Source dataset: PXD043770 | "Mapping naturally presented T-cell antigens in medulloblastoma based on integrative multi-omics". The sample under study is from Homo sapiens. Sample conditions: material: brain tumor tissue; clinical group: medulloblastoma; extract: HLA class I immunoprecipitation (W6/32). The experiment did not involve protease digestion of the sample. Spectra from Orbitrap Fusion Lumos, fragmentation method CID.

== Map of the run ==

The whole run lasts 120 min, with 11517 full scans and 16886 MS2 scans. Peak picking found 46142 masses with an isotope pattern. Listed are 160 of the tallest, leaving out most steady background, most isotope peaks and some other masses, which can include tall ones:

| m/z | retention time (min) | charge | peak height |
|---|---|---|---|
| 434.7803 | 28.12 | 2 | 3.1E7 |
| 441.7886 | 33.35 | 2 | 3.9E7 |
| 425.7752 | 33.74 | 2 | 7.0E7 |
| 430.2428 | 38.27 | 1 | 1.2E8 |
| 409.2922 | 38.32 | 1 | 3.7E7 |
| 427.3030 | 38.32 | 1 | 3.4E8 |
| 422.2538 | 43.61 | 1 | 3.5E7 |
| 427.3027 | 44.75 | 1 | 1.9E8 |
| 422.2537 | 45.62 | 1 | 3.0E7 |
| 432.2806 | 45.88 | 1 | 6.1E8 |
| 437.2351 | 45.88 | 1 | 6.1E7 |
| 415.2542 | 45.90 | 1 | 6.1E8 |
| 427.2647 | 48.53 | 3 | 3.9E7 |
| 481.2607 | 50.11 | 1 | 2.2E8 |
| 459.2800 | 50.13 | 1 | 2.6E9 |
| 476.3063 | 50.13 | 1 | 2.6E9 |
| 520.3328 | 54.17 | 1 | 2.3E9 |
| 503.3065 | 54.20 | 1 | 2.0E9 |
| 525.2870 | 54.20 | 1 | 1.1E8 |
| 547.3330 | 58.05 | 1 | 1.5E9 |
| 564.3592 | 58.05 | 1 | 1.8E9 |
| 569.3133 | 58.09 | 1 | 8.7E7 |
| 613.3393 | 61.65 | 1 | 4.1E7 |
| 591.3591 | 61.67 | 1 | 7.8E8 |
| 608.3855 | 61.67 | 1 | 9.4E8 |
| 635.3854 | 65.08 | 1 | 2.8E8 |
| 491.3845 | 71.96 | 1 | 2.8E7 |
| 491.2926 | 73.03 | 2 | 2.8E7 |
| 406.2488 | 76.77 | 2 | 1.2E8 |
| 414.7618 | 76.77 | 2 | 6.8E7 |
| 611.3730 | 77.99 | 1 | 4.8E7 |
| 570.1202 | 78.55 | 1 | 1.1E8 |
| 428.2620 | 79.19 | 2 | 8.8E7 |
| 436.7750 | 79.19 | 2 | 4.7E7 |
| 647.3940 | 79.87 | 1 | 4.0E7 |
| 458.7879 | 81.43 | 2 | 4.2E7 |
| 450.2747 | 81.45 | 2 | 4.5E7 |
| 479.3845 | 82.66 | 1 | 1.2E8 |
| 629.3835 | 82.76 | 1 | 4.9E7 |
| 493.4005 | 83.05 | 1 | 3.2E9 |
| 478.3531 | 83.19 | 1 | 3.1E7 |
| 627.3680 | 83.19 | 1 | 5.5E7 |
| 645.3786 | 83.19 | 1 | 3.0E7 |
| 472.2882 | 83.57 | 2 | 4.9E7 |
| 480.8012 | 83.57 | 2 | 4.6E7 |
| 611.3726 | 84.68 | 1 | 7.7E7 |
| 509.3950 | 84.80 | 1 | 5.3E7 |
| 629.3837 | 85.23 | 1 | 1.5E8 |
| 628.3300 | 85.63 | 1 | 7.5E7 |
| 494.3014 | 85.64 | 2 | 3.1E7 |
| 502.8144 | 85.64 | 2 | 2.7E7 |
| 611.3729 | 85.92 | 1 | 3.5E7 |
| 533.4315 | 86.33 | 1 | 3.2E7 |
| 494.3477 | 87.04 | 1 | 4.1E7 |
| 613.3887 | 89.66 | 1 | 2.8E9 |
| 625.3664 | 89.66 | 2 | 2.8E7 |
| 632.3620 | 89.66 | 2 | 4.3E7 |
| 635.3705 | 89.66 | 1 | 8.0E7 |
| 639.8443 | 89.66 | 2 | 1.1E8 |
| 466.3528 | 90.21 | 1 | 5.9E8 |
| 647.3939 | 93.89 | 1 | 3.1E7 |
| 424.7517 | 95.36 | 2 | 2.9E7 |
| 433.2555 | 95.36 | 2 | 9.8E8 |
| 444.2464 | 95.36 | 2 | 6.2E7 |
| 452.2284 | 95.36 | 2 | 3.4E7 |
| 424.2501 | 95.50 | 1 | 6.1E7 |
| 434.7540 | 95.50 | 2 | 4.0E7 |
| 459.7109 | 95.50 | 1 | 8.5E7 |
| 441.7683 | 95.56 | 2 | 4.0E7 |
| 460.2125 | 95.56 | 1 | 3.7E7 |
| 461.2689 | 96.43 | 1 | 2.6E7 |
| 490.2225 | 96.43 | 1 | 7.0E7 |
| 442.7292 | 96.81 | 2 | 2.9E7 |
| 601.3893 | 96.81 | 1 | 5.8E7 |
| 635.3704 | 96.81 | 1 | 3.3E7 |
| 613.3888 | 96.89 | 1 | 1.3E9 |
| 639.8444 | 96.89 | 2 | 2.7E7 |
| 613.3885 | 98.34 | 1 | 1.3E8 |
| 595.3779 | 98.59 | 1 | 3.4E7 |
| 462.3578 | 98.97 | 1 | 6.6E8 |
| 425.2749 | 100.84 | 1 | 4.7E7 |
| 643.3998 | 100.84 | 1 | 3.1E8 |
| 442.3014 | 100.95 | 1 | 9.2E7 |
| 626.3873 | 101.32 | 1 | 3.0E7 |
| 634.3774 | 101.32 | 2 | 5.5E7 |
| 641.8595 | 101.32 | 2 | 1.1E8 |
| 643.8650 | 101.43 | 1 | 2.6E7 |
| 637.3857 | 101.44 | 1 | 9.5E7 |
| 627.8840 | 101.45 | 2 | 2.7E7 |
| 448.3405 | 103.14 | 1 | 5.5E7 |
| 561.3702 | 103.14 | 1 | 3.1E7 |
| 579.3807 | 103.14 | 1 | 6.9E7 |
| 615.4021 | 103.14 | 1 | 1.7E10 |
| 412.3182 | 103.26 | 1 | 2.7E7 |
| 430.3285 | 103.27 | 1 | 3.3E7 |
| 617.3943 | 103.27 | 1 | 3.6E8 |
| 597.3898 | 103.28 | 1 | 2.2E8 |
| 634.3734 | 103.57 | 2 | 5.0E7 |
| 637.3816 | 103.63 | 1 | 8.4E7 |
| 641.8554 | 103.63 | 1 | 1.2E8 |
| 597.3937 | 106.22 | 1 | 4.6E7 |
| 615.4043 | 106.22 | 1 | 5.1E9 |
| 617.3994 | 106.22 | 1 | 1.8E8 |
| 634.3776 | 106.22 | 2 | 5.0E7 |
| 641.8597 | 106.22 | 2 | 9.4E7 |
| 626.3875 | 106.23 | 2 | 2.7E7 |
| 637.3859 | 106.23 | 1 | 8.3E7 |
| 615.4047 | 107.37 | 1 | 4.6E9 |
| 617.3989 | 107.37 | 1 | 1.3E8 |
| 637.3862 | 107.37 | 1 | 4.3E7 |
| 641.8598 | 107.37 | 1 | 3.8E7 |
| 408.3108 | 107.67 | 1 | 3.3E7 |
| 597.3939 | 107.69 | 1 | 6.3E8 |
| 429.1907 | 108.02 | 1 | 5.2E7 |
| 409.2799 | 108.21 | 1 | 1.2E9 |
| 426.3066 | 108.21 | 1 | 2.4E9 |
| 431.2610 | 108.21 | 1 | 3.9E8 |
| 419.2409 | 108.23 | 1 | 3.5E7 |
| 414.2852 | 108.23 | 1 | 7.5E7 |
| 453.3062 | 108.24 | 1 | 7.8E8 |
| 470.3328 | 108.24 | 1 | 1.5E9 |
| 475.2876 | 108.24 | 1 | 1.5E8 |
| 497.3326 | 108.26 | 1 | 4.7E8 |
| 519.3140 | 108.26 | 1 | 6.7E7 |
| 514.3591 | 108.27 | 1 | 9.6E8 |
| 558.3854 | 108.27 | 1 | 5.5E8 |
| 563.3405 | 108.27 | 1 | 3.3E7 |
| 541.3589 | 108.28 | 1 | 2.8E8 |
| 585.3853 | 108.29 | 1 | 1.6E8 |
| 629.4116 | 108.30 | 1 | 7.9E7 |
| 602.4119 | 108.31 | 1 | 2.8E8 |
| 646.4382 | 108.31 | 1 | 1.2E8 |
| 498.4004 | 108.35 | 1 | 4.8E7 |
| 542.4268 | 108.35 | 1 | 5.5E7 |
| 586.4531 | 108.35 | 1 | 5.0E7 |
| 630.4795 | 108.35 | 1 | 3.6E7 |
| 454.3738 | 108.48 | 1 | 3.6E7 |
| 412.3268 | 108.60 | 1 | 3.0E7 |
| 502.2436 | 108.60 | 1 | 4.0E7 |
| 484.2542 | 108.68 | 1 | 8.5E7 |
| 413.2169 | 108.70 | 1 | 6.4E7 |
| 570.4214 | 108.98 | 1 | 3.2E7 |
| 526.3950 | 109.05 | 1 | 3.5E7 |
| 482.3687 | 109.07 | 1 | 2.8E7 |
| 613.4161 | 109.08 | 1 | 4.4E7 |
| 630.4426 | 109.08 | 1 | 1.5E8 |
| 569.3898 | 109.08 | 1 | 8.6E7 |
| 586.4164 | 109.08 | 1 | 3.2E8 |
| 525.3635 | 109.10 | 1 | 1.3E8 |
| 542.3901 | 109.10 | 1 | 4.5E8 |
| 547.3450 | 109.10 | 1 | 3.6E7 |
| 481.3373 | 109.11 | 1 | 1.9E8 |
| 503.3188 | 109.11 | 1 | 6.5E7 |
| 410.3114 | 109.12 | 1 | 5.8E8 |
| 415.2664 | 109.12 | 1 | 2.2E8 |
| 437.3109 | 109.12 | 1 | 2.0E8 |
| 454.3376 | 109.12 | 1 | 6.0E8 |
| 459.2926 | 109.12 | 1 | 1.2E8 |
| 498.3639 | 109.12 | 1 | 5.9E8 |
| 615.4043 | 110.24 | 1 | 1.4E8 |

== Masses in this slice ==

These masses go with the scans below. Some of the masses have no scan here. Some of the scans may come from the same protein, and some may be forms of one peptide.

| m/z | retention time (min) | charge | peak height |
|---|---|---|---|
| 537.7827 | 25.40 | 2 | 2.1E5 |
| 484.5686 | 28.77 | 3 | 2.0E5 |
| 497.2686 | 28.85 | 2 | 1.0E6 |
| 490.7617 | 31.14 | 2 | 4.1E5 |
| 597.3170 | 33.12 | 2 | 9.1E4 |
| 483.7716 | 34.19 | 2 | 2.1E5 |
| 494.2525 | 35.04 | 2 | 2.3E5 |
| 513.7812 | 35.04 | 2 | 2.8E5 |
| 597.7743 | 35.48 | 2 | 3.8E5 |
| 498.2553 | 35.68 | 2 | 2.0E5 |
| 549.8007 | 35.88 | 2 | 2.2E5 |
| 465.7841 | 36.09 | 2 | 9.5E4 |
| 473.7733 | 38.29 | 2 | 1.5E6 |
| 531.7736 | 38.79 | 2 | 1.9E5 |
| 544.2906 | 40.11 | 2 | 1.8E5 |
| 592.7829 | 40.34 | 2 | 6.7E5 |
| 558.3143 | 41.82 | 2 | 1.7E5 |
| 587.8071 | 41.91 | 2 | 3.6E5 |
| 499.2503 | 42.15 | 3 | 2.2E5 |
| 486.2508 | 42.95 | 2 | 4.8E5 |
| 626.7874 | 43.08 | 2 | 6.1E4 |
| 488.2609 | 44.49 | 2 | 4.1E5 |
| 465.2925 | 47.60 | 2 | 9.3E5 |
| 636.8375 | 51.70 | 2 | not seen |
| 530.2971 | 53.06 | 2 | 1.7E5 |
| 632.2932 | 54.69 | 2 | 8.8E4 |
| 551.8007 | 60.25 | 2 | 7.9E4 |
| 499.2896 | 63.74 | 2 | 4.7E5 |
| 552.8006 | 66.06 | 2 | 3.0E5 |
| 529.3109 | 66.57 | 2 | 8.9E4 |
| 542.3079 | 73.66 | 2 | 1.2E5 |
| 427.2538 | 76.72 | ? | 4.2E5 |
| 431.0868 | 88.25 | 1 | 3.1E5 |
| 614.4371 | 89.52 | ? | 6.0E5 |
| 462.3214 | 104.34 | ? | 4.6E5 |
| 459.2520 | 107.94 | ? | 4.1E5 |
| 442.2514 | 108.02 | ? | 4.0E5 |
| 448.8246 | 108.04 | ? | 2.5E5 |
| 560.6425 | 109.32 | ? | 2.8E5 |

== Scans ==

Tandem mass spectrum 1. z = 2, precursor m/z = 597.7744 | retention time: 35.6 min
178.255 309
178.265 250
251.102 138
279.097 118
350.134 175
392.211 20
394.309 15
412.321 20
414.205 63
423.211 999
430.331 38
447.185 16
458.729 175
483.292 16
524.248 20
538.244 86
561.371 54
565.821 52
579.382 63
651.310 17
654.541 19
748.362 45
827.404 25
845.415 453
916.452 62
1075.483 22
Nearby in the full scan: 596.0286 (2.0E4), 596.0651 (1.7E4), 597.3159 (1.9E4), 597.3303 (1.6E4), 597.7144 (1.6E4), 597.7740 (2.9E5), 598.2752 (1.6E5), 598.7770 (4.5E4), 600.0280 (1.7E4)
Matched peaks: 251.102 = a2; 279.097 = b2; 350.134 = b3; 414.205 = y7-H2O++; 423.211 = y7++; 447.185 = b4; 458.729 = y8++; 538.244 = b9++; 651.310 = y5; 748.362 = y6; 827.404 = y7-H2O; 845.415 = y7; 916.452 = y8; 1075.483 = b9
Proposed sequence: DYAPPPRDYT
Confidence in the match: confident
Not ruled out: none
Protein: RNA-binding motif protein, X chromosome (RBMX, P38159) (or a close relative)

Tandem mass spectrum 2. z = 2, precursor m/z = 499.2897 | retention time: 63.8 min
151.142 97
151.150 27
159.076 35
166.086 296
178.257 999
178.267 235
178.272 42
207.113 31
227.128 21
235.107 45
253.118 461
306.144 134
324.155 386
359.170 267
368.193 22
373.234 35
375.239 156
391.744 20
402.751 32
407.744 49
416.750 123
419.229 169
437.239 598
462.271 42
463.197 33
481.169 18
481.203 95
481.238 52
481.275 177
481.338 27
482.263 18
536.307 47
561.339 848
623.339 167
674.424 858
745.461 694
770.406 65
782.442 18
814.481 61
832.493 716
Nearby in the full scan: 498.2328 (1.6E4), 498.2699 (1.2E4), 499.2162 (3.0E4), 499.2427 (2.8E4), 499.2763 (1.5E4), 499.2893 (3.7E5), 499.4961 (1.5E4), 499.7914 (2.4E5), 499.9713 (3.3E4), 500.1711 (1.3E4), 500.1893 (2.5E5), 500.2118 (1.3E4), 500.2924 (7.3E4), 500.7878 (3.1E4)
Matched peaks: 159.076 = internal-AS; 166.086 = y1; 235.107 = y2-H2O; 253.118 = y2; 306.144 = y3-H2O; 324.155 = y3; 373.234 = b7++; 375.239 = b3; 407.744 = b8-H2O++; 416.750 = b8++; 419.229 = y4-H2O; 437.239 = y4; 462.271 = b4; 536.307 = y5; 561.339 = b5; 623.339 = y6; 674.424 = b6; 745.461 = b7; 770.406 = y7; 814.481 = b8-H2O; 832.493 = b8
Proposed sequence: KVFSVIASF
Confidence in the match: confident
Not ruled out: none
Protein: Iron-responsive element-binding protein 2 (IREB2, P48200)

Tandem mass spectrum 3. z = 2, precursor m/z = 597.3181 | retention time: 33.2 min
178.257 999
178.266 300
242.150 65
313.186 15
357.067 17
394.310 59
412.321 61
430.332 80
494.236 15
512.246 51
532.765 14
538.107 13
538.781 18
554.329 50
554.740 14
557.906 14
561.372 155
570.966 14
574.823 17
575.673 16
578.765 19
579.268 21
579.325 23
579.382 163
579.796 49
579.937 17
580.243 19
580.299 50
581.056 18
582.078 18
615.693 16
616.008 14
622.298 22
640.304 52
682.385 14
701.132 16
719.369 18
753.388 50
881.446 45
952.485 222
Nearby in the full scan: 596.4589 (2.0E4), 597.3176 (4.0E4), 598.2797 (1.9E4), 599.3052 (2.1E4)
Matched peaks: 242.150 = b2; 313.186 = b3; 494.236 = y4-H2O; 512.246 = y4; 538.781 = b9++; 554.329 = b5; 622.298 = y5-H2O; 640.304 = y5; 682.385 = b6; 753.388 = y6; 881.446 = y7; 952.485 = y8
Proposed sequence: LQAQIQEQHV
Confidence in the match: confident
Not ruled out: none
Protein: Vimentin (VIM, P08670)

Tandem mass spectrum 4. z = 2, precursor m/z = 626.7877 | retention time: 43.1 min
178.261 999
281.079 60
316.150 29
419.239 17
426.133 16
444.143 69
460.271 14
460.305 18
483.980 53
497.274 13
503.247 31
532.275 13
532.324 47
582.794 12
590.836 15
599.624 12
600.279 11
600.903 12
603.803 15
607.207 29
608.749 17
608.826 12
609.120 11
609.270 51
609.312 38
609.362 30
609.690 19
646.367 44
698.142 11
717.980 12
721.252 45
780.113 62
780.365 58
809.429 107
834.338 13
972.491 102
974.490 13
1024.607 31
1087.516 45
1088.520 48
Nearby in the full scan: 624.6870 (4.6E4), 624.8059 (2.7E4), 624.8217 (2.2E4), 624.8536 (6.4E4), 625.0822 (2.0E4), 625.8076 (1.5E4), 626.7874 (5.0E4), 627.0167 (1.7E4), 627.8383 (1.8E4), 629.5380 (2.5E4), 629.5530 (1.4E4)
Matched peaks: 281.079 = y2; 419.239 = b3; 426.133 = y3-H2O; 444.143 = y3; 532.324 = b4; 607.207 = y4; 646.367 = b5; 721.252 = y5; 809.429 = b6; 834.338 = y6; 972.491 = b7; 1087.516 = b8; 1088.520 = b8 iso1
Proposed sequence: RVYINYYDM[Oxidation]
Confidence in the match: confident
Not ruled out: none
Protein: Macrophage migration inhibitory factor (MIF, P14174)

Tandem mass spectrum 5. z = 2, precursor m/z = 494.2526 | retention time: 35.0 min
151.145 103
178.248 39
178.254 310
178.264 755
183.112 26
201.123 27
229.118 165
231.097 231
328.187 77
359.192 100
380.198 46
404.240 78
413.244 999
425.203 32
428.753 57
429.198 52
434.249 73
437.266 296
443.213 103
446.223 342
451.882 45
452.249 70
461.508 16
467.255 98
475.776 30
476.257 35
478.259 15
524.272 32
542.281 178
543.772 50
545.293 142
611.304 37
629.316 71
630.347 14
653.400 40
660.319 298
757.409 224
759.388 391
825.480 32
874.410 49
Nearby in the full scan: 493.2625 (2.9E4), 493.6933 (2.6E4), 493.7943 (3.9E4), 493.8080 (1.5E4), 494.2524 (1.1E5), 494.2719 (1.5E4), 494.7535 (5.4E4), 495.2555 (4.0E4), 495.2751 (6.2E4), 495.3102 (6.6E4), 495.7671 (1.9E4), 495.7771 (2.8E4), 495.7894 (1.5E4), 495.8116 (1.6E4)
Matched peaks: 201.123 = a2; 229.118 = b2; 231.097 = y2; 328.187 = b3; 359.192 = y3; 380.198 = y7++; 425.203 = b4-H2O; 429.198 = y4-NH3; 443.213 = b4; 446.223 = y4; 524.272 = b5-H2O; 542.281 = b5; 545.293 = y5; 611.304 = b6-H2O; 629.316 = b6; 660.319 = y6; 757.409 = b7; 759.388 = y7; 874.410 = y8
Proposed sequence: IDVDVSKPD
Confidence in the match: confident
Not ruled out: none
Protein: Vimentin (VIM, P08670)

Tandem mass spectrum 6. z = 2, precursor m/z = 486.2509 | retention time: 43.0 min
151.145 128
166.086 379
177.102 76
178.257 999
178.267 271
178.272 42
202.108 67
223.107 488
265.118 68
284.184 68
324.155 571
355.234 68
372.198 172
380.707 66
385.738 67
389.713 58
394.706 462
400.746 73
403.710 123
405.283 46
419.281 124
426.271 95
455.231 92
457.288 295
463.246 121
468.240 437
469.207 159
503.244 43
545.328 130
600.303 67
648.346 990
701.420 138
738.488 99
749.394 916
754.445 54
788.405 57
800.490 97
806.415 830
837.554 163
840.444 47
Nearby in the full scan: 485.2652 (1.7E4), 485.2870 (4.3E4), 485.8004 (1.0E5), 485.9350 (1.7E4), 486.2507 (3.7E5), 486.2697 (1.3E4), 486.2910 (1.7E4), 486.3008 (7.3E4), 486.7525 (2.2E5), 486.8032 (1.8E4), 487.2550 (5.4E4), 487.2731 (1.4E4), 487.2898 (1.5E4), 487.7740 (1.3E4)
Matched peaks: 166.086 = y1; 223.107 = y2; 265.118 = internal-YT; 324.155 = y3; 372.198 = b4; 394.706 = b8-H2O++; 403.710 = b8++; 469.207 = y4-H2O; 600.303 = y5; 648.346 = b6; 749.394 = b7; 788.405 = b8-H2O; 806.415 = b8
Proposed sequence: SRGALYTGF
Confidence in the match: confident
Not ruled out: none
Protein: HLA class II histocompatibility antigen gamma chain (CD74, P04233)

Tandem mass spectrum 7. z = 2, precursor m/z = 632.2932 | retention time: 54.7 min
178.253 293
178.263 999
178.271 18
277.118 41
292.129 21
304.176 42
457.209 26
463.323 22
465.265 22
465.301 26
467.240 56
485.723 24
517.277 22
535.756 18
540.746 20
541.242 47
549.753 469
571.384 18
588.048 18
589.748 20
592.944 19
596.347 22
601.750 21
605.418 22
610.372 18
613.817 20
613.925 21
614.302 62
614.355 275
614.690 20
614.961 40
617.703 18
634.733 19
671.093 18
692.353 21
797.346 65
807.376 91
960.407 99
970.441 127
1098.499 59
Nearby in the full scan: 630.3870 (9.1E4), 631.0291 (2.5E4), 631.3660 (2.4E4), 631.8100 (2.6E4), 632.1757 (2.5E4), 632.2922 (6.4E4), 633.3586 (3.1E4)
Matched peaks: 277.118 = y2-NH3; 304.176 = b2; 457.209 = y3; 467.240 = b3; 485.723 = b7++; 540.746 = b8-H2O++; 541.242 = b8-NH3++; 549.753 = b8++; 692.353 = b5; 797.346 = y6; 807.376 = b6; 960.407 = y7; 970.441 = b7; 1098.499 = b8
Proposed sequence: FRYPQDYQF
Confidence in the match: confident
Not ruled out: none
Protein: Translocon-associated protein subunit alpha (SSR1, P43307)

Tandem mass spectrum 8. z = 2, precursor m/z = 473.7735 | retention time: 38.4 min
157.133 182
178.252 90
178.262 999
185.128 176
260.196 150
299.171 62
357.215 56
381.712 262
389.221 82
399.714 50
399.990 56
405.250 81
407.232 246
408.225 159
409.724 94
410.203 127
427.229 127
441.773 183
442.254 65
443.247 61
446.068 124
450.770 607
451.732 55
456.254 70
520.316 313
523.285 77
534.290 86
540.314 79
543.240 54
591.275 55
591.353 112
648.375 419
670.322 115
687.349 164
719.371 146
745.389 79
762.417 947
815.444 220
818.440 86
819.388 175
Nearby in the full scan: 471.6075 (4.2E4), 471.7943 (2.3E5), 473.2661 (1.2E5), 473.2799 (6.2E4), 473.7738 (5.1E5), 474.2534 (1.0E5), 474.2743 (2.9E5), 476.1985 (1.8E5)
Matched peaks: 157.133 = a2; 185.128 = b2; 260.196 = y2; 299.171 = b3; 381.712 = y7++; 389.221 = y3-H2O; 399.714 = b8-NH3++; 407.232 = y3; 408.225 = b8++; 410.203 = b5-NH3; 427.229 = b5; 441.773 = precursor-CH4SO++; 520.316 = y4; 523.285 = b6-NH3; 540.314 = b6; 591.353 = y5; 648.375 = y6; 670.322 = b7-NH3; 687.349 = b7; 745.389 = y7-NH3; 762.417 = y7; 815.444 = b8
Proposed sequence: ALNGAIM[Oxidation]KI
Confidence in the match: confident
Not ruled out: none
Protein: 15-hydroxyprostaglandin dehydrogenase [NAD(+)] (HPGD, P15428)

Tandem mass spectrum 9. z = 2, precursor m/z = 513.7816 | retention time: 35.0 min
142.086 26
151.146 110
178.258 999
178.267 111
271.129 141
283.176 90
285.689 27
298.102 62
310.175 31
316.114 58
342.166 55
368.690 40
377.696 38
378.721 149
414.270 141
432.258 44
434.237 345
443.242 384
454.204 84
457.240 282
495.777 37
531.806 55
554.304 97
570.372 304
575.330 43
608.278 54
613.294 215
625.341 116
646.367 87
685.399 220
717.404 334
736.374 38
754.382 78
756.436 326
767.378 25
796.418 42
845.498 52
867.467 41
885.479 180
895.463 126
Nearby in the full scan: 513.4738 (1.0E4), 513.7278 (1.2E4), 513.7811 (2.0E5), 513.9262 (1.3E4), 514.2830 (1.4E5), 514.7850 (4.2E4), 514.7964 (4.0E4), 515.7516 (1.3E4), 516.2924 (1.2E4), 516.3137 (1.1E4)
Matched peaks: 142.086 = b1; 271.129 = b2; 283.176 = internal-PGK; 285.689 = y5++; 298.102 = internal-EAD-H2O; 316.114 = internal-EAD; 342.166 = b3; 378.721 = y7++; 414.270 = y4; 434.237 = y8-H2O++; 443.242 = y8++; 570.372 = y5; 613.294 = b5; 685.399 = y6; 756.436 = y7; 867.467 = y8-H2O; 885.479 = y8; 895.463 = b8
Proposed sequence: [Acetyl]-VEADRPGKL
Confidence in the match: confident
Not ruled out: none
Protein: RNA-binding motif protein, X chromosome (RBMX, P38159) (or a close relative)

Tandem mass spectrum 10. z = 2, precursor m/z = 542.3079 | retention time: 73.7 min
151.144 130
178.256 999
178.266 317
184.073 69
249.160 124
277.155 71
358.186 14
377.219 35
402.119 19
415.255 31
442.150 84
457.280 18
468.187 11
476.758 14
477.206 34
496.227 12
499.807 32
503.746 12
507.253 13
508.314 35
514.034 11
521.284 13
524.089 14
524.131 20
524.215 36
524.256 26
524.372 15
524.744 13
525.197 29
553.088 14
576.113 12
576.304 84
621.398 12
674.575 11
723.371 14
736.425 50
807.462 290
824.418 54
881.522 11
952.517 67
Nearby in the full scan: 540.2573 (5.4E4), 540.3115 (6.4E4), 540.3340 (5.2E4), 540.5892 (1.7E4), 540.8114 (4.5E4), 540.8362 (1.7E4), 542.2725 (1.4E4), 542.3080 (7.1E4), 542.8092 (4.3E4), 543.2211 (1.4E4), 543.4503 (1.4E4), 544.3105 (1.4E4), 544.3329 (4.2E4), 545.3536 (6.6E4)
Matched peaks: 249.160 = a2; 277.155 = b2; 377.219 = internal-FTK; 476.758 = b8++; 508.314 = y4; 576.304 = b5; 621.398 = y5; 723.371 = b6; 736.425 = y6; 807.462 = y7; 824.418 = b7; 952.517 = b8
Proposed sequence: YLADIFTKL
Confidence in the match: confident
Not ruled out: none
Protein: Zinc finger BED domain-containing protein 5 (ZBED5, Q49AG3)

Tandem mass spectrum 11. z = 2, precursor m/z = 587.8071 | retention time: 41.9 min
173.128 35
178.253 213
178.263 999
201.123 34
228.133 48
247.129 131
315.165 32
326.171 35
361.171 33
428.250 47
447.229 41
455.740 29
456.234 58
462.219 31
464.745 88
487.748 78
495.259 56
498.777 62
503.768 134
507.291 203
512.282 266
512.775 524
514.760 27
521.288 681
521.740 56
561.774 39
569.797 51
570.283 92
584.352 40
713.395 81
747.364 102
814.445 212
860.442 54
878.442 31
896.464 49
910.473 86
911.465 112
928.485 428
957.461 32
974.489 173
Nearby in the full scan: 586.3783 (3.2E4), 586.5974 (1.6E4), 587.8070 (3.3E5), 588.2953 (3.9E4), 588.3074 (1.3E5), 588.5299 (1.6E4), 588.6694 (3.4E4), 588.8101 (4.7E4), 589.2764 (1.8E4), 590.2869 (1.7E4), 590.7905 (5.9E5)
Matched peaks: 173.128 = a2; 201.123 = b2; 228.133 = internal-LN; 247.129 = y2; 315.165 = b3; 361.171 = y3; 428.250 = b4; 455.740 = b8-H2O++; 456.234 = b8-NH3++; 462.219 = y4; 464.745 = b8++; 487.748 = y8++; 512.282 = b9-H2O++; 512.775 = b9-NH3++; 521.288 = b9++; 584.352 = b5; 713.395 = b6; 747.364 = y6; 814.445 = b7; 860.442 = y7; 910.473 = b8-H2O; 911.465 = b8-NH3; 928.485 = b8; 957.461 = y8-NH3; 974.489 = y8
Proposed sequence: SLNLRETNLD
Confidence in the match: confident
Not ruled out: none
Protein: Vimentin (VIM, P08670)

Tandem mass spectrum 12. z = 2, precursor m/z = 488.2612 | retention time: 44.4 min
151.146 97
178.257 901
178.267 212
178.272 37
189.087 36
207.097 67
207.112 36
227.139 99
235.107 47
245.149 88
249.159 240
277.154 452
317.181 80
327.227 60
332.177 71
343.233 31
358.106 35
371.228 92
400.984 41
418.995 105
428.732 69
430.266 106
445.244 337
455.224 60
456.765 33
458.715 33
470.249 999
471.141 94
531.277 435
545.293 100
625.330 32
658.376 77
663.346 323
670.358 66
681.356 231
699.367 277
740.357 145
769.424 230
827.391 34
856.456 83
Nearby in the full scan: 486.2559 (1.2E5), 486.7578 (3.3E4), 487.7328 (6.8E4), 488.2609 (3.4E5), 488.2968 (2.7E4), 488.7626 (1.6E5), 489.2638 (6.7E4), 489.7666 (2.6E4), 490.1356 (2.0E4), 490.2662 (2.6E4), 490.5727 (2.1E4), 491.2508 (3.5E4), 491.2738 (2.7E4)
Matched peaks: 189.087 = y2-H2O; 207.097 = y2; 249.159 = a2; 277.154 = b2; 445.244 = b4; 531.277 = y5; 670.358 = b6; 681.356 = y7-H2O; 699.367 = y7; 769.424 = b7; 856.456 = b8
Proposed sequence: IYPAPQVST
Confidence in the match: confident
Not ruled out: none
Protein: Tubulin alpha-1A chain (TUBA1A, Q71U36) (or a close relative)

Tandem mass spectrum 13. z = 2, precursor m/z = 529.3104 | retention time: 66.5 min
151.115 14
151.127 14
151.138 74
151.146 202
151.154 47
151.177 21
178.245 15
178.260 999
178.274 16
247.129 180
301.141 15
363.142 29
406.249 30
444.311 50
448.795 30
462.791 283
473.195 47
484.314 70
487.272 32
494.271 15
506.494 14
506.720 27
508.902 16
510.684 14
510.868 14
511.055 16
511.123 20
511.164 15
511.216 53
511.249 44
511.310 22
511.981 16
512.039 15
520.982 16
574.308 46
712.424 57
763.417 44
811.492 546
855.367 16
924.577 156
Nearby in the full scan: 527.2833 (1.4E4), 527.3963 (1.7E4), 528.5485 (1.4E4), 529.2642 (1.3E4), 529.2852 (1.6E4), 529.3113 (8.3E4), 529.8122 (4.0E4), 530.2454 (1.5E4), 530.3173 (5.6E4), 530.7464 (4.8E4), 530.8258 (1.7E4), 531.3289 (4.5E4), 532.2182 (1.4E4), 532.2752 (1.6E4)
Matched peaks: 247.129 = y2; 406.249 = b7++; 462.791 = b8++; 484.314 = b4; 574.308 = y5; 712.424 = b6; 811.492 = b7; 924.577 = b8
Proposed sequence: KEIIDLVLD
Confidence in the match: probable
Not ruled out: none
Protein: Tubulin alpha-1A chain (TUBA1A, Q71U36) (or a close relative)

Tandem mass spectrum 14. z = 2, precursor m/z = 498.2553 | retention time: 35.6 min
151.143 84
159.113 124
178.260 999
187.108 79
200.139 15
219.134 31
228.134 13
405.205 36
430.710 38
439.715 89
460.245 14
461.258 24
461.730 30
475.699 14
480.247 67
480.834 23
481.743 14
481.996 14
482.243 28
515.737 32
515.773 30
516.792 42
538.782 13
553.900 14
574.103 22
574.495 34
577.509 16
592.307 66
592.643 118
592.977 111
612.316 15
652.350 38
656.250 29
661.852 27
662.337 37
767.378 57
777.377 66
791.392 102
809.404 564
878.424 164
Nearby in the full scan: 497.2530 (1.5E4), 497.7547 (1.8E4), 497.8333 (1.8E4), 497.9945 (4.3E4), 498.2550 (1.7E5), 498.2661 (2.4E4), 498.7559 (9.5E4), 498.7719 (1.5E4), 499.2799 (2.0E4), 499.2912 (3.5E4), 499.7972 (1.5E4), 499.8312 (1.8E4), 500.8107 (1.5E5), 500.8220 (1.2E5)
Matched peaks: 159.113 = a2; 187.108 = b2; 219.134 = y2; 405.205 = y7++; 430.710 = b8-H2O++; 439.715 = b8++; 662.337 = y6; 777.377 = b7; 791.392 = y7-H2O; 809.404 = y7; 878.424 = b8
Proposed sequence: SVFKDEATV
Confidence in the match: confident
Not ruled out: none
Protein: Ran GTPase-activating protein 1 (RANGAP1, P46060)

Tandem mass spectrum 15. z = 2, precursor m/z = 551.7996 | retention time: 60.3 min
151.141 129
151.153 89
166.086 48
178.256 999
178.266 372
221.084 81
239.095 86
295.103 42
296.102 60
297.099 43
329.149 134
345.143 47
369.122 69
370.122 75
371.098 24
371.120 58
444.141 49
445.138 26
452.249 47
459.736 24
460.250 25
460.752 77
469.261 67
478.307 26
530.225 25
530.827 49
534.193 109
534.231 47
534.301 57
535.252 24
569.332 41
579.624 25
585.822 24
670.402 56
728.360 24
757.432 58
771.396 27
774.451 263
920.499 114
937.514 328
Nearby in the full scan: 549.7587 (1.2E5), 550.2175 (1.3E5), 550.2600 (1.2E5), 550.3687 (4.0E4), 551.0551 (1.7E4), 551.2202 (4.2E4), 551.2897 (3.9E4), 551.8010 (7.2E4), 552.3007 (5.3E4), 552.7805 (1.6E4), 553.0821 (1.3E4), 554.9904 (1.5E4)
Matched peaks: 166.086 = y1; 329.149 = y2; 460.752 = b9-NH3++; 469.261 = b9++; 728.360 = y7; 774.451 = b8; 937.514 = b9
Proposed sequence: KVFTGGALYF
Confidence in the match: probable
Not ruled out: none
Protein: 2-oxoglutarate and iron-dependent oxygenase domain-containing protein 2 (OGFOD2, Q6N063)

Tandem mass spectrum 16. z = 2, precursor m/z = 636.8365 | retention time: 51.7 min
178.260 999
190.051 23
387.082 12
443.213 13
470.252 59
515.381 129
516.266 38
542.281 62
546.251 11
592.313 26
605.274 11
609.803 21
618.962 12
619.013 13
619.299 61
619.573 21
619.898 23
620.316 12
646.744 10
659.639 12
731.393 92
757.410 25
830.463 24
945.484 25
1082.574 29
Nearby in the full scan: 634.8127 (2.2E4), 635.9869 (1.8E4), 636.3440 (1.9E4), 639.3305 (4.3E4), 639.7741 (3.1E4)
Against scan 5, this peptide measures about 285.17 Da heavier. Shared peaks include scan 5's b4, b5 and b7. Shifted by that mass: that scan's y2 to 516.266 (y5 here), y4 to 731.393 (y7 here), y5 to 830.463 (y8 here), y6 to 945.484 (y9 here).
Matched peaks: 443.213 = b4; 516.266 = y5; 542.281 = b5; 592.313 = b11++; 731.393 = y7; 757.410 = b7; 830.463 = y8; 945.484 = y9; 1082.574 = b10
Proposed sequence: IDVDVSKPDLTA
Confidence in the match: confident
Not ruled out: none
Protein: Vimentin (VIM, P08670)

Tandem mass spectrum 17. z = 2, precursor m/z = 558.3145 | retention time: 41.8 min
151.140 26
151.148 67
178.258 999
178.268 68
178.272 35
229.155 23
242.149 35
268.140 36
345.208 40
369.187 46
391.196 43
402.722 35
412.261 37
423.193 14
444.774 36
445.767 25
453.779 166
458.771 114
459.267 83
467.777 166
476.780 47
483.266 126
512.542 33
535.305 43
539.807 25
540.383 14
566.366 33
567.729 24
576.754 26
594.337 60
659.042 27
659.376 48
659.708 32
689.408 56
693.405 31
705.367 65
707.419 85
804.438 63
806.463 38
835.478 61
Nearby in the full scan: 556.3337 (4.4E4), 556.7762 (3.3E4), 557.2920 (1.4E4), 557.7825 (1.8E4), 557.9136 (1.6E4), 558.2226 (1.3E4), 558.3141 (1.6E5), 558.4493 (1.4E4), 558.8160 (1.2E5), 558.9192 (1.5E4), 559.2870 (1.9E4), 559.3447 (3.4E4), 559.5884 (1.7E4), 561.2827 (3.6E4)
Matched peaks: 268.140 = b2; 345.208 = b6-H2O++; 369.187 = b3; 391.196 = y3-H2O; 458.771 = b8-H2O++; 459.267 = b8-NH3++; 467.777 = b8++; 566.366 = internal-PKIQV; 594.337 = b5; 689.408 = b6-H2O; 707.419 = b6; 835.478 = b7
Proposed sequence: [Gln->pyro-Glu]-QRTPKIQVY
Confidence in the match: confident
Not ruled out: none
Protein: Beta-2-microglobulin (B2M, P61769)

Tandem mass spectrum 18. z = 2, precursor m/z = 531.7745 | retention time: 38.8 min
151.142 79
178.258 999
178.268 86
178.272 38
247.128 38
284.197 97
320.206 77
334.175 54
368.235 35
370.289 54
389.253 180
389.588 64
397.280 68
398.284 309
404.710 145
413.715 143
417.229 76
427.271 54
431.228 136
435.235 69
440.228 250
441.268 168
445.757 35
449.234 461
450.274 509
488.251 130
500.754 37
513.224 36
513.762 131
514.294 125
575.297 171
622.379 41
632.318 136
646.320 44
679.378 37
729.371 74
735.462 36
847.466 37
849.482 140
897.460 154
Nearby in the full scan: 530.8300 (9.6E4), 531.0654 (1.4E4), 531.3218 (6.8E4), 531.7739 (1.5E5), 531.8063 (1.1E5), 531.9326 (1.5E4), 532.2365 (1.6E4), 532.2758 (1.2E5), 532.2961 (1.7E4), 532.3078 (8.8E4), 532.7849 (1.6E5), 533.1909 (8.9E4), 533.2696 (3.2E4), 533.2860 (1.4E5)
Matched peaks: 334.175 = y3; 404.710 = b8-H2O++; 413.715 = b8++; 417.229 = b3; 431.228 = y4; 440.228 = b9-H2O++; 449.234 = b9++; 488.251 = y5; 575.297 = b5; 632.318 = b6; 646.320 = y7; 729.371 = b7; 897.460 = b9
Proposed sequence: RIM[Oxidation]GTGPPAF
Confidence in the match: confident
Not ruled out: none
Protein: Protein O-mannosyl-transferase TMTC4 (TMTC4, Q5T4D3)

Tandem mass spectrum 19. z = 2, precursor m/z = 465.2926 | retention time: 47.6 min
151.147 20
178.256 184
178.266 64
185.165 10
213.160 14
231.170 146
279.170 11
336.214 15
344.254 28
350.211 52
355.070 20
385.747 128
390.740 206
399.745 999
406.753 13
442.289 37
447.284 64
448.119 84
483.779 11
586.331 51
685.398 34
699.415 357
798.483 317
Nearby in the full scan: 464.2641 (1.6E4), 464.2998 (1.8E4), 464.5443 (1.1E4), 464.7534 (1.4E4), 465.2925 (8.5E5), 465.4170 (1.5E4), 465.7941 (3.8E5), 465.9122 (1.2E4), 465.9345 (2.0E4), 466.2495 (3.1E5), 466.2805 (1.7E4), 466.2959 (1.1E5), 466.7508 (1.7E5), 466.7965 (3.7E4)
Matched peaks: 213.160 = y2-H2O; 231.170 = y2; 344.254 = y3; 350.211 = b7++; 390.740 = b8-H2O++; 399.745 = b8++; 586.331 = b6; 699.415 = b7; 798.483 = b8
Proposed sequence: GRTGTIIVI
Confidence in the match: probable
Not ruled out: none
Protein: Tyrosine-protein phosphatase non-receptor type 6 (PTPN6, P29350)

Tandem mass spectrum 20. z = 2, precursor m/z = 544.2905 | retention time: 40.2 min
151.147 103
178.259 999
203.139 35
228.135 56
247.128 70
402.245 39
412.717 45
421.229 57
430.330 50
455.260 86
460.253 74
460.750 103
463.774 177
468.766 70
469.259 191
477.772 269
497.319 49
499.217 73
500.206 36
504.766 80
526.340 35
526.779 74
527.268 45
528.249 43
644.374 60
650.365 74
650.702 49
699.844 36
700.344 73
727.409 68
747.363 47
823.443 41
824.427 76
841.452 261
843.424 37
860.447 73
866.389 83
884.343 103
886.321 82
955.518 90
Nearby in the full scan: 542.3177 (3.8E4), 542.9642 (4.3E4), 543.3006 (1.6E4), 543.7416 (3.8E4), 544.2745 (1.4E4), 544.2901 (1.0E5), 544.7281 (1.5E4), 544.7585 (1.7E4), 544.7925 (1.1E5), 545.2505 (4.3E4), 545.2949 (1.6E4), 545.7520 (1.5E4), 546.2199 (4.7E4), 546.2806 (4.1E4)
Relative to scan 11, this peptide measures about 87.03 Da lighter. The peaks in common include scan 11's y2, y6 and y7. Moved by the same mass, divided by the ion's charge: scan 11's b3 to 228.135 (b2 here), b5 to 497.319 (b4 here), b7 to 727.409 (b6 here), b8 to 841.452 (b7 here), b8++ to 421.229 (b7++ here).
Matched peaks: 228.135 = b2; 247.128 = y2; 412.717 = b7-NH3++; 421.229 = b7++; 468.766 = b8-H2O++; 469.259 = b8-NH3++; 477.772 = b8++; 497.319 = b4; 727.409 = b6; 747.363 = y6; 823.443 = b7-H2O; 824.427 = b7-NH3; 841.452 = b7; 843.424 = y7-NH3; 860.447 = y7
Proposed sequence: LNLRETNLD
Confidence in the match: confident
Not ruled out: none
Protein: Vimentin (VIM, P08670)

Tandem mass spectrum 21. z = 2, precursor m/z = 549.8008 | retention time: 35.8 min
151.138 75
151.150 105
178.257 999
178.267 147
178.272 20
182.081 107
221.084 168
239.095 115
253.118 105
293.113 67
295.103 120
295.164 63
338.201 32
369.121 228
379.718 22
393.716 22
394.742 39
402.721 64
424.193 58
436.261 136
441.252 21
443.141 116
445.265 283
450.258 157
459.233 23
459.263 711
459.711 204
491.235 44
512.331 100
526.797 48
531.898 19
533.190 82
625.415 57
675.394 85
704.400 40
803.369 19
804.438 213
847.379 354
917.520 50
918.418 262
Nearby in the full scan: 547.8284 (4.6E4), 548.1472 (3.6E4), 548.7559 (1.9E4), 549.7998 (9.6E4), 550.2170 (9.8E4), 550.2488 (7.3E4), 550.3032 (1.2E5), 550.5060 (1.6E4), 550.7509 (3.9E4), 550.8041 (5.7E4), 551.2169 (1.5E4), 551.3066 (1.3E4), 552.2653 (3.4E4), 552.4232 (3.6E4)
Matched peaks: 182.081 = y1; 295.164 = y2; 338.201 = b6++; 393.716 = b7-H2O++; 402.721 = b7++; 450.258 = b8-H2O++; 459.263 = b8++; 512.331 = b5; 675.394 = b6; 804.438 = b7; 917.520 = b8
Proposed sequence: GRKGIYEIY
Confidence in the match: confident
Not ruled out: none
Protein: Cullin-1 (CUL1, Q13616)

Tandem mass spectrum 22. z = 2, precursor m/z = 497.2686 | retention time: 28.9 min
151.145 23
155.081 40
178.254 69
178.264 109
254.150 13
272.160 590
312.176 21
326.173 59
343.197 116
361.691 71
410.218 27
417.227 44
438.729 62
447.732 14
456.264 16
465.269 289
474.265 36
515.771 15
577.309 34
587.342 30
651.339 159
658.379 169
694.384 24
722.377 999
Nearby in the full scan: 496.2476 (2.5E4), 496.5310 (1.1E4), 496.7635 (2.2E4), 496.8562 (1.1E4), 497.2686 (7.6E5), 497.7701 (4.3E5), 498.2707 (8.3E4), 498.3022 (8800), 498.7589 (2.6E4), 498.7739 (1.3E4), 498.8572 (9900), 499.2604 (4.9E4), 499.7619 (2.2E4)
Matched peaks: 155.081 = internal-PG; 254.150 = y3-H2O; 272.160 = y3; 326.173 = b5++; 343.197 = y4; 361.691 = b6++; 410.218 = b7++; 417.227 = b3; 438.729 = b8++; 465.269 = precursor-CH4SO++; 577.309 = y6; 587.342 = b5-CH4SO; 651.339 = b5; 658.379 = b6-CH4SO; 694.384 = a6; 722.377 = b6
Proposed sequence: RM[Oxidation]LPHAPGV
Confidence in the match: confident
Not ruled out: none
Protein: Histone deacetylase 1 (HDAC1, Q13547) (or a close relative)

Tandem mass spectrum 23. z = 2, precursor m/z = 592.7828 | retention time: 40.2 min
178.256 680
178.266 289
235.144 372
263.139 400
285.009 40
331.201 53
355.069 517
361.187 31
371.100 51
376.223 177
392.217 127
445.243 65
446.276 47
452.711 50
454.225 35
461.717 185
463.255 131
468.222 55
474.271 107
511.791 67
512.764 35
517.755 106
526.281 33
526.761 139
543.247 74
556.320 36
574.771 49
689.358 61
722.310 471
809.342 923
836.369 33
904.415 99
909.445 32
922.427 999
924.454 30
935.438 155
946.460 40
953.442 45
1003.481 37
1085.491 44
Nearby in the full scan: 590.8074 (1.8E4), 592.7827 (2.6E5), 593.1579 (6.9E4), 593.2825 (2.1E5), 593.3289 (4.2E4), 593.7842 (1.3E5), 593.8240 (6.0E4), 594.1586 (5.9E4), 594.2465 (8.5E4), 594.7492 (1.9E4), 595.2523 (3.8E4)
Matched peaks: 235.144 = a2; 263.139 = b2; 376.223 = b3; 445.243 = b4-H2O; 452.711 = y8-H2O++; 461.717 = y8++; 463.255 = b4; 543.247 = y9++; 722.310 = y6; 809.342 = y7; 904.415 = y8-H2O; 922.427 = y8; 946.460 = b8; 1003.481 = b9; 1085.491 = y9
Proposed sequence: VYLSPRDDGY
Confidence in the match: confident
Not ruled out: none
Protein: RNA-binding motif protein, X chromosome (RBMX, P38159) (or a close relative)

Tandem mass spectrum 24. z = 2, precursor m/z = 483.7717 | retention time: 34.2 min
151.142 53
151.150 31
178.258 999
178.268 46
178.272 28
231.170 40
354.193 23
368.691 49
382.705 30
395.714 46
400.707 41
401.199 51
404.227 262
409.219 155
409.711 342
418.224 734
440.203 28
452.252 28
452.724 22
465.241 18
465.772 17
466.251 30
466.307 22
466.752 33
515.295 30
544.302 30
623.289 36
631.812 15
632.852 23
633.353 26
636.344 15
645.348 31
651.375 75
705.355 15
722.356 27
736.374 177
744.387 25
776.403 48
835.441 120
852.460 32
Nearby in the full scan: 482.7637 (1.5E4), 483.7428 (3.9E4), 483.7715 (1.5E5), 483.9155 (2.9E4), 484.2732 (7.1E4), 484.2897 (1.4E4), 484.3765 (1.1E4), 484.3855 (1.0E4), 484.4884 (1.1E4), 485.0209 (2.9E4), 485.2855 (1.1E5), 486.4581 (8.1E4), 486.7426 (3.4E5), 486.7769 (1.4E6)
Matched peaks: 231.170 = y2; 368.691 = b7++; 409.219 = b8-H2O++; 409.711 = b8-NH3++; 418.224 = b8++; 623.289 = b6; 736.374 = b7; 835.441 = b8
Proposed sequence: AQHTGQLVL
Confidence in the match: probable
Not ruled out: none
Protein: Protein arginine N-methyltransferase 2 (PRMT2, P55345)

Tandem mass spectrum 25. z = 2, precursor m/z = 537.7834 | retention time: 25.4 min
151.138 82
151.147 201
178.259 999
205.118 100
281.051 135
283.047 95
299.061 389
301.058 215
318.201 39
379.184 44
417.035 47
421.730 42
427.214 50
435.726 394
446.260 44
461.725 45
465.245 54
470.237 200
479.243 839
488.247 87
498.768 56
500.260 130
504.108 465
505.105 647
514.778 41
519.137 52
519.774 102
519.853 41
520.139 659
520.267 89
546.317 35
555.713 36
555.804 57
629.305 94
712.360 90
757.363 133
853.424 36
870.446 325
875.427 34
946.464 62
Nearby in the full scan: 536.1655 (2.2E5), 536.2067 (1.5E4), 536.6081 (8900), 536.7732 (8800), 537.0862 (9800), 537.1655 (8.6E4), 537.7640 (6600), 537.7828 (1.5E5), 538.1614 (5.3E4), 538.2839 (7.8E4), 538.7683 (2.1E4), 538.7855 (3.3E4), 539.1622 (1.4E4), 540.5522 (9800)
Matched peaks: 205.118 = y2; 318.201 = y3; 379.184 = b6++; 427.214 = b7-NH3++; 435.726 = b7++; 446.260 = y4; 470.237 = b8-H2O++; 479.243 = b8++; 500.260 = b4; 629.305 = b5; 712.360 = y6; 757.363 = b6; 853.424 = b7-NH3; 870.446 = b7; 875.427 = y7; 946.464 = y8
Proposed sequence: KAYHEQLSV
Confidence in the match: confident
Not ruled out: none
Protein: Tubulin alpha-1A chain (TUBA1A, Q71U36) (or a close relative)

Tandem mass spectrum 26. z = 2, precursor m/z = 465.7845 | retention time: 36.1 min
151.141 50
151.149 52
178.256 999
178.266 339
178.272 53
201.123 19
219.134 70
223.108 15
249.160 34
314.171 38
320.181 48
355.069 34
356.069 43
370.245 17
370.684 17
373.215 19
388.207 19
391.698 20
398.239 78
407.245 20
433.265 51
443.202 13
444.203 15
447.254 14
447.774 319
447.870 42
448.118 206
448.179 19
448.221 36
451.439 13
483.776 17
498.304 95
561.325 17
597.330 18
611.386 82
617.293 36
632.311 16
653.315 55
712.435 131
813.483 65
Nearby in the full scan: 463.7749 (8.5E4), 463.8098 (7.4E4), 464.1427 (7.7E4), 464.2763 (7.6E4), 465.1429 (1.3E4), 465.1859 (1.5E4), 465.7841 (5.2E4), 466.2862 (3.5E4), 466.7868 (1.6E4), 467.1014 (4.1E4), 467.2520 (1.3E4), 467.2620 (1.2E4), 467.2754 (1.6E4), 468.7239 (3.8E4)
Matched peaks: 201.123 = y2-H2O; 219.134 = y2; 320.181 = y3; 370.245 = b3; 398.239 = b7-H2O++; 407.245 = b7++; 433.265 = y4; 498.304 = b4; 561.325 = y5; 611.386 = b5; 712.435 = b6; 813.483 = b7
Proposed sequence: KQLQLTTV
Confidence in the match: confident
Not ruled out: none
Protein: GPI inositol-deacylase (PGAP1, Q75T13)

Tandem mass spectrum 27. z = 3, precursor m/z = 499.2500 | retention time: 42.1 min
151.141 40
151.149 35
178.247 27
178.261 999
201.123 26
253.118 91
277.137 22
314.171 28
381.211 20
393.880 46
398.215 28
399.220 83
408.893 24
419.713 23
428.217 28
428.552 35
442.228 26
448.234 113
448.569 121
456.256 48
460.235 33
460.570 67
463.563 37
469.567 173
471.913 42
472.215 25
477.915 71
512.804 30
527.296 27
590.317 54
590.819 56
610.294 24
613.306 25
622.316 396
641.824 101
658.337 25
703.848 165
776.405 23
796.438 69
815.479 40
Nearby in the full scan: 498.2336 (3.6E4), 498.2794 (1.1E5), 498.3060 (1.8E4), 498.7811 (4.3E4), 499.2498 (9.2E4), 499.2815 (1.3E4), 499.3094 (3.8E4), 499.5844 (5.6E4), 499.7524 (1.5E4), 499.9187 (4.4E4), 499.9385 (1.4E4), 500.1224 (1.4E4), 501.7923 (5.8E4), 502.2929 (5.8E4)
Matched peaks: 253.118 = y2; 456.256 = b4; 477.915 = precursor-CH4SO+++; 613.306 = b10-H2O++; 622.316 = b10++; 703.848 = b11++
Proposed sequence: ARLDHKFDLM[Oxidation]YA
Confidence in the match: probable
Not ruled out: none
Protein: Tubulin alpha-1A chain (TUBA1A, Q71U36) (or a close relative)

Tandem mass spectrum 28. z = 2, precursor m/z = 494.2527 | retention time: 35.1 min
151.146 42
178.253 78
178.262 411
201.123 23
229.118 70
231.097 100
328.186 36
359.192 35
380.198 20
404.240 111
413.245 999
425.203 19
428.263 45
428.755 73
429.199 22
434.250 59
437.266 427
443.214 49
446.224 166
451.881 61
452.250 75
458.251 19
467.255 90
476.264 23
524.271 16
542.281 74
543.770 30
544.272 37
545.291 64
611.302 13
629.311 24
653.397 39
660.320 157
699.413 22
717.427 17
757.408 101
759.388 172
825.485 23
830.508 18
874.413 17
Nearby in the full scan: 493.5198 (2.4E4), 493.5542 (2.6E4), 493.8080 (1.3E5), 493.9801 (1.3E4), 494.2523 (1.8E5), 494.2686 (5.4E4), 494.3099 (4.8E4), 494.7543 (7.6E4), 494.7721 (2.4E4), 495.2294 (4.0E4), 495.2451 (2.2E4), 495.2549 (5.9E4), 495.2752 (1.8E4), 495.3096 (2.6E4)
Same precursor as scan 5 and at about the same time. The peaks in common include scan 5's y2, y3, y4, y5, y6, y7, y7++ and y8.
Matched peaks: 201.123 = a2; 229.118 = b2; 231.097 = y2; 328.186 = b3; 359.192 = y3; 380.198 = y7++; 425.203 = b4-H2O; 429.199 = y4-NH3; 443.214 = b4; 446.224 = y4; 524.271 = b5-H2O; 542.281 = b5; 545.291 = y5; 611.302 = b6-H2O; 629.311 = b6; 660.320 = y6; 757.408 = b7; 759.388 = y7; 874.413 = y8
Proposed sequence: IDVDVSKPD
Confidence in the match: confident
Not ruled out: none
Protein: Vimentin (VIM, P08670)

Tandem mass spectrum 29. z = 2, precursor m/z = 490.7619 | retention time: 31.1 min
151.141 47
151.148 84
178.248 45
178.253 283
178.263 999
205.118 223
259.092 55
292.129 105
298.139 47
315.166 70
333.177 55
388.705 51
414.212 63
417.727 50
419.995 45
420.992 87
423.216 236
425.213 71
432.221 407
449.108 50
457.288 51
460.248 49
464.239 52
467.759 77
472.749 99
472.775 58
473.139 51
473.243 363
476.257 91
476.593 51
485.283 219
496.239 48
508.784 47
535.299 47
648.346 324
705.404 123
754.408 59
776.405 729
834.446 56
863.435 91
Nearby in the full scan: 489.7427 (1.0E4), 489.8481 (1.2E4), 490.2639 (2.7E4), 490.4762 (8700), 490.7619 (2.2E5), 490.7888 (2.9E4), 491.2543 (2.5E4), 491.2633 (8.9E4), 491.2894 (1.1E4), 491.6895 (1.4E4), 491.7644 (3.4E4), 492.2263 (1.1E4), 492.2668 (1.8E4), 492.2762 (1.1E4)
Matched peaks: 205.118 = y2; 292.129 = internal-YQ; 315.166 = y3-H2O; 333.177 = y3; 388.705 = b7++; 423.216 = b8-H2O++; 432.221 = b8++; 457.288 = a5; 485.283 = b5; 496.239 = y4; 648.346 = b6; 776.405 = b7; 863.435 = b8
Proposed sequence: GRASIYQSV
Confidence in the match: confident
Not ruled out: none
Protein: Flavin-containing monooxygenase 2 (FMO2, Q99518) (or a close relative)

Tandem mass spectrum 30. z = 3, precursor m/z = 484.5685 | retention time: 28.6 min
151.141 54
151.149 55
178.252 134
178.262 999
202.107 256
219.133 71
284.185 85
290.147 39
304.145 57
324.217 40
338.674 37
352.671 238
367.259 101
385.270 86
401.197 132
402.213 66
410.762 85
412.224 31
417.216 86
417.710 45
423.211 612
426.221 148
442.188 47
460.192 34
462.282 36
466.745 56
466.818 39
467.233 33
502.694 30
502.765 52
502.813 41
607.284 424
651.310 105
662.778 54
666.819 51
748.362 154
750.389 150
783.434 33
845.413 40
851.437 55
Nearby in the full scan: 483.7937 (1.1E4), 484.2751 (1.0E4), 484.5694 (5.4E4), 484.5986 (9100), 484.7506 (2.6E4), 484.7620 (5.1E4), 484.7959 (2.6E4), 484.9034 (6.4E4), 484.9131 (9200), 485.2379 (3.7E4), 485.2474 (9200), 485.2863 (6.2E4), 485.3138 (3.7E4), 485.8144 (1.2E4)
Against scan 1, the neutral mass is about 257.15 Da heavier. Shared peaks include that scan's y5, y6, y7 and y7++. Moved by the same mass, divided by the ion's charge: scan 1's b3 to 607.284 (b5 here), b9++ to 666.819 (b11++ here).
Matched peaks: 304.145 = b5++; 352.671 = b6++; 401.197 = b7++; 423.211 = y7++; 607.284 = b5; 651.310 = y5; 666.819 = b11++; 748.362 = y6; 845.413 = y7
Proposed sequence: TRDYAPPPRDYT
Confidence in the match: probable
Not ruled out: none
Protein: RNA-binding motif protein, X chromosome (RBMX, P38159) (or a close relative)

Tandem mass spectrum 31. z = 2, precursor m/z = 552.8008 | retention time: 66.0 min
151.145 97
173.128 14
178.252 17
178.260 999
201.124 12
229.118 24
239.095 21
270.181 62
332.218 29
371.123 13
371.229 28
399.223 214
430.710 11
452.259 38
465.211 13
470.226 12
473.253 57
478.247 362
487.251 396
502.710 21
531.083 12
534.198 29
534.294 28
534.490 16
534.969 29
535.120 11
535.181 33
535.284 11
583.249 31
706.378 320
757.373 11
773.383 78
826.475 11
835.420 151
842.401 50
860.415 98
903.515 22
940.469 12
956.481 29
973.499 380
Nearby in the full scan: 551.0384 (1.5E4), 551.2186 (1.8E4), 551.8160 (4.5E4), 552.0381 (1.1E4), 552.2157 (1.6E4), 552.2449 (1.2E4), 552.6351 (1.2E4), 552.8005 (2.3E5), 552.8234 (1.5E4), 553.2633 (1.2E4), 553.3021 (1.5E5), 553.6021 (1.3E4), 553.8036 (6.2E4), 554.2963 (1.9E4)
Matched peaks: 270.181 = b3; 332.218 = y3; 371.229 = a4; 399.223 = b4; 706.378 = y6; 773.383 = b7; 835.420 = y7; 842.401 = b8-H2O; 860.415 = b8; 956.481 = b9-NH3; 973.499 = b9
Proposed sequence: AVVEPYNSIL
Confidence in the match: confident
Not ruled out: none
Protein: Tubulin alpha-1A chain (TUBA1A, Q71U36) (or a close relative)

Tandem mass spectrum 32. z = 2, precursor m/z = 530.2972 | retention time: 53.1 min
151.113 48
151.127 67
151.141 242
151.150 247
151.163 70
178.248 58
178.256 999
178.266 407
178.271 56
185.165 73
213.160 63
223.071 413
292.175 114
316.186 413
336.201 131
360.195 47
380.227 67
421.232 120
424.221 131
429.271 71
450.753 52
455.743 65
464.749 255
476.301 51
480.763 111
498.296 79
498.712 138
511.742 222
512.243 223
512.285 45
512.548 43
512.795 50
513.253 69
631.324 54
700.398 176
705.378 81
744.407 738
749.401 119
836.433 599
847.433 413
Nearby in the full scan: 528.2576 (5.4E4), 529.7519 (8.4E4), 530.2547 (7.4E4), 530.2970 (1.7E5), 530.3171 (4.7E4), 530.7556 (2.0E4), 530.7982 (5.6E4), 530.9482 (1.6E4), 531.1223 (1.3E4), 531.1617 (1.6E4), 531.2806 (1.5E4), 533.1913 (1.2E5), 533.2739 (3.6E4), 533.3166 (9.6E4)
Matched peaks: 185.165 = a2; 213.160 = b2; 316.186 = y3; 360.195 = b3; 421.232 = b7++; 424.221 = y7++; 429.271 = y4; 455.743 = b8-H2O++; 464.749 = b8++; 480.763 = y8++; 498.296 = precursor-CH4SO++; 631.324 = b5; 700.398 = y6; 744.407 = b6; 847.433 = y7
Proposed sequence: VLM[Oxidation]DRLPSL
Confidence in the match: confident
Not ruled out: none
Protein: Nucleolar pre-ribosomal-associated protein 1 (URB1, O60287)

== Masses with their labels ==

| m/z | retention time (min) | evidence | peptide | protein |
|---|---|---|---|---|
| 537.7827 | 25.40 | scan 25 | KAYHEQLSV | TUBA1A (or a close relative) |
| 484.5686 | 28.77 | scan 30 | TRDYAPPPRDYT | RBMX (or a close relative) |
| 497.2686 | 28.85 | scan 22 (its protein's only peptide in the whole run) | RM[Oxidation]LPHAPGV | HDAC1 (or a close relative) (rests on one peptide) |
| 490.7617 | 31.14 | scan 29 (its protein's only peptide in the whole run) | GRASIYQSV | FMO2 (or a close relative) (rests on one peptide) |
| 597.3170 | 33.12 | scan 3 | LQAQIQEQHV | VIM |
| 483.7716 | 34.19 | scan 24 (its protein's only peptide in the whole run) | AQHTGQLVL | PRMT2 (rests on one peptide) |
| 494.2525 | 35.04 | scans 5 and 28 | IDVDVSKPD | VIM |
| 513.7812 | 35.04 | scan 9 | [Acetyl]-VEADRPGKL | RBMX (or a close relative) |
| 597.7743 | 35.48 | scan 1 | DYAPPPRDYT | RBMX (or a close relative) |
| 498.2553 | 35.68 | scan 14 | SVFKDEATV | RANGAP1 |
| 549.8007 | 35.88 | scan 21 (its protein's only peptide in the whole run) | GRKGIYEIY | CUL1 (rests on one peptide) |
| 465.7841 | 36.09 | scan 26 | KQLQLTTV | PGAP1 |
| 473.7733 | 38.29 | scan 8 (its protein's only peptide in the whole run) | ALNGAIM[Oxidation]KI | HPGD (rests on one peptide) |
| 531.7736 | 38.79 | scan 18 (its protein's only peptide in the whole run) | RIM[Oxidation]GTGPPAF | TMTC4 (rests on one peptide) |
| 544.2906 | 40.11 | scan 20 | LNLRETNLD | VIM |
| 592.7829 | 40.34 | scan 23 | VYLSPRDDGY | RBMX (or a close relative) |
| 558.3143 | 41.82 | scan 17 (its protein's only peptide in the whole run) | [Gln->pyro-Glu]-QRTPKIQVY | B2M (rests on one peptide) |
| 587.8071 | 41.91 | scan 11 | SLNLRETNLD | VIM |
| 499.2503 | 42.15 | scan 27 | ARLDHKFDLM[Oxidation]YA | TUBA1A (or a close relative) |
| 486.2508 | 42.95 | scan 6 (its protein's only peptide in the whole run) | SRGALYTGF | CD74 (rests on one peptide) |
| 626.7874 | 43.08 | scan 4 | RVYINYYDM[Oxidation] | MIF |
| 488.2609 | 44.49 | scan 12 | IYPAPQVST | TUBA1A (or a close relative) |
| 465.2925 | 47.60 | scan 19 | GRTGTIIVI | PTPN6 |
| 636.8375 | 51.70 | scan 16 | IDVDVSKPDLTA | VIM |
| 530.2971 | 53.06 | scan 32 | VLM[Oxidation]DRLPSL | URB1 |
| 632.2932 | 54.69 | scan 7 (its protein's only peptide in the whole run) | FRYPQDYQF | SSR1 (rests on one peptide) |
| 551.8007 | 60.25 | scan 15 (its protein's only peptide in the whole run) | KVFTGGALYF | OGFOD2 (rests on one peptide) |
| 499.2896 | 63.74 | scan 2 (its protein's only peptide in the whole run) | KVFSVIASF | IREB2 (rests on one peptide) |
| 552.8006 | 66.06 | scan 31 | AVVEPYNSIL | TUBA1A (or a close relative) |
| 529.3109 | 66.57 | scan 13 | KEIIDLVLD | TUBA1A (or a close relative) |
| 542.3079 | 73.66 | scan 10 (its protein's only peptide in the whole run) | YLADIFTKL | ZBED5 (rests on one peptide) |
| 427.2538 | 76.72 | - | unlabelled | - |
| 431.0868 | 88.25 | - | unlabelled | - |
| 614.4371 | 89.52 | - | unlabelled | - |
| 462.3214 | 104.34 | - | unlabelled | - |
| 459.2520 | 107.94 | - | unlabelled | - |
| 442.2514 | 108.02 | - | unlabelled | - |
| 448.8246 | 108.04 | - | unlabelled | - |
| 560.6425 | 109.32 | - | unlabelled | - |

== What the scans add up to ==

- Scans 1, 9, 23 and 30: 4 peptides of RNA-binding motif protein, X chromosome (RBMX, P38159). These scans cover residues 2-10, 205-214 and 231-242 of its 391 residues. Each could also come from a close relative.
- Scans 3, 5, 11, 16, 20 and 28: 5 peptides of Vimentin (VIM, P08670). These scans cover residues 245-254, 256-267 and 420-429 of its 466 residues.
- Scans 12, 13, 25, 27 and 31: 5 peptides of Tubulin alpha-1A chain (TUBA1A, Q71U36). These scans cover residues 112-120, 171-189, 280-288 and 389-400 of its 451 residues. Each could also come from a close relative.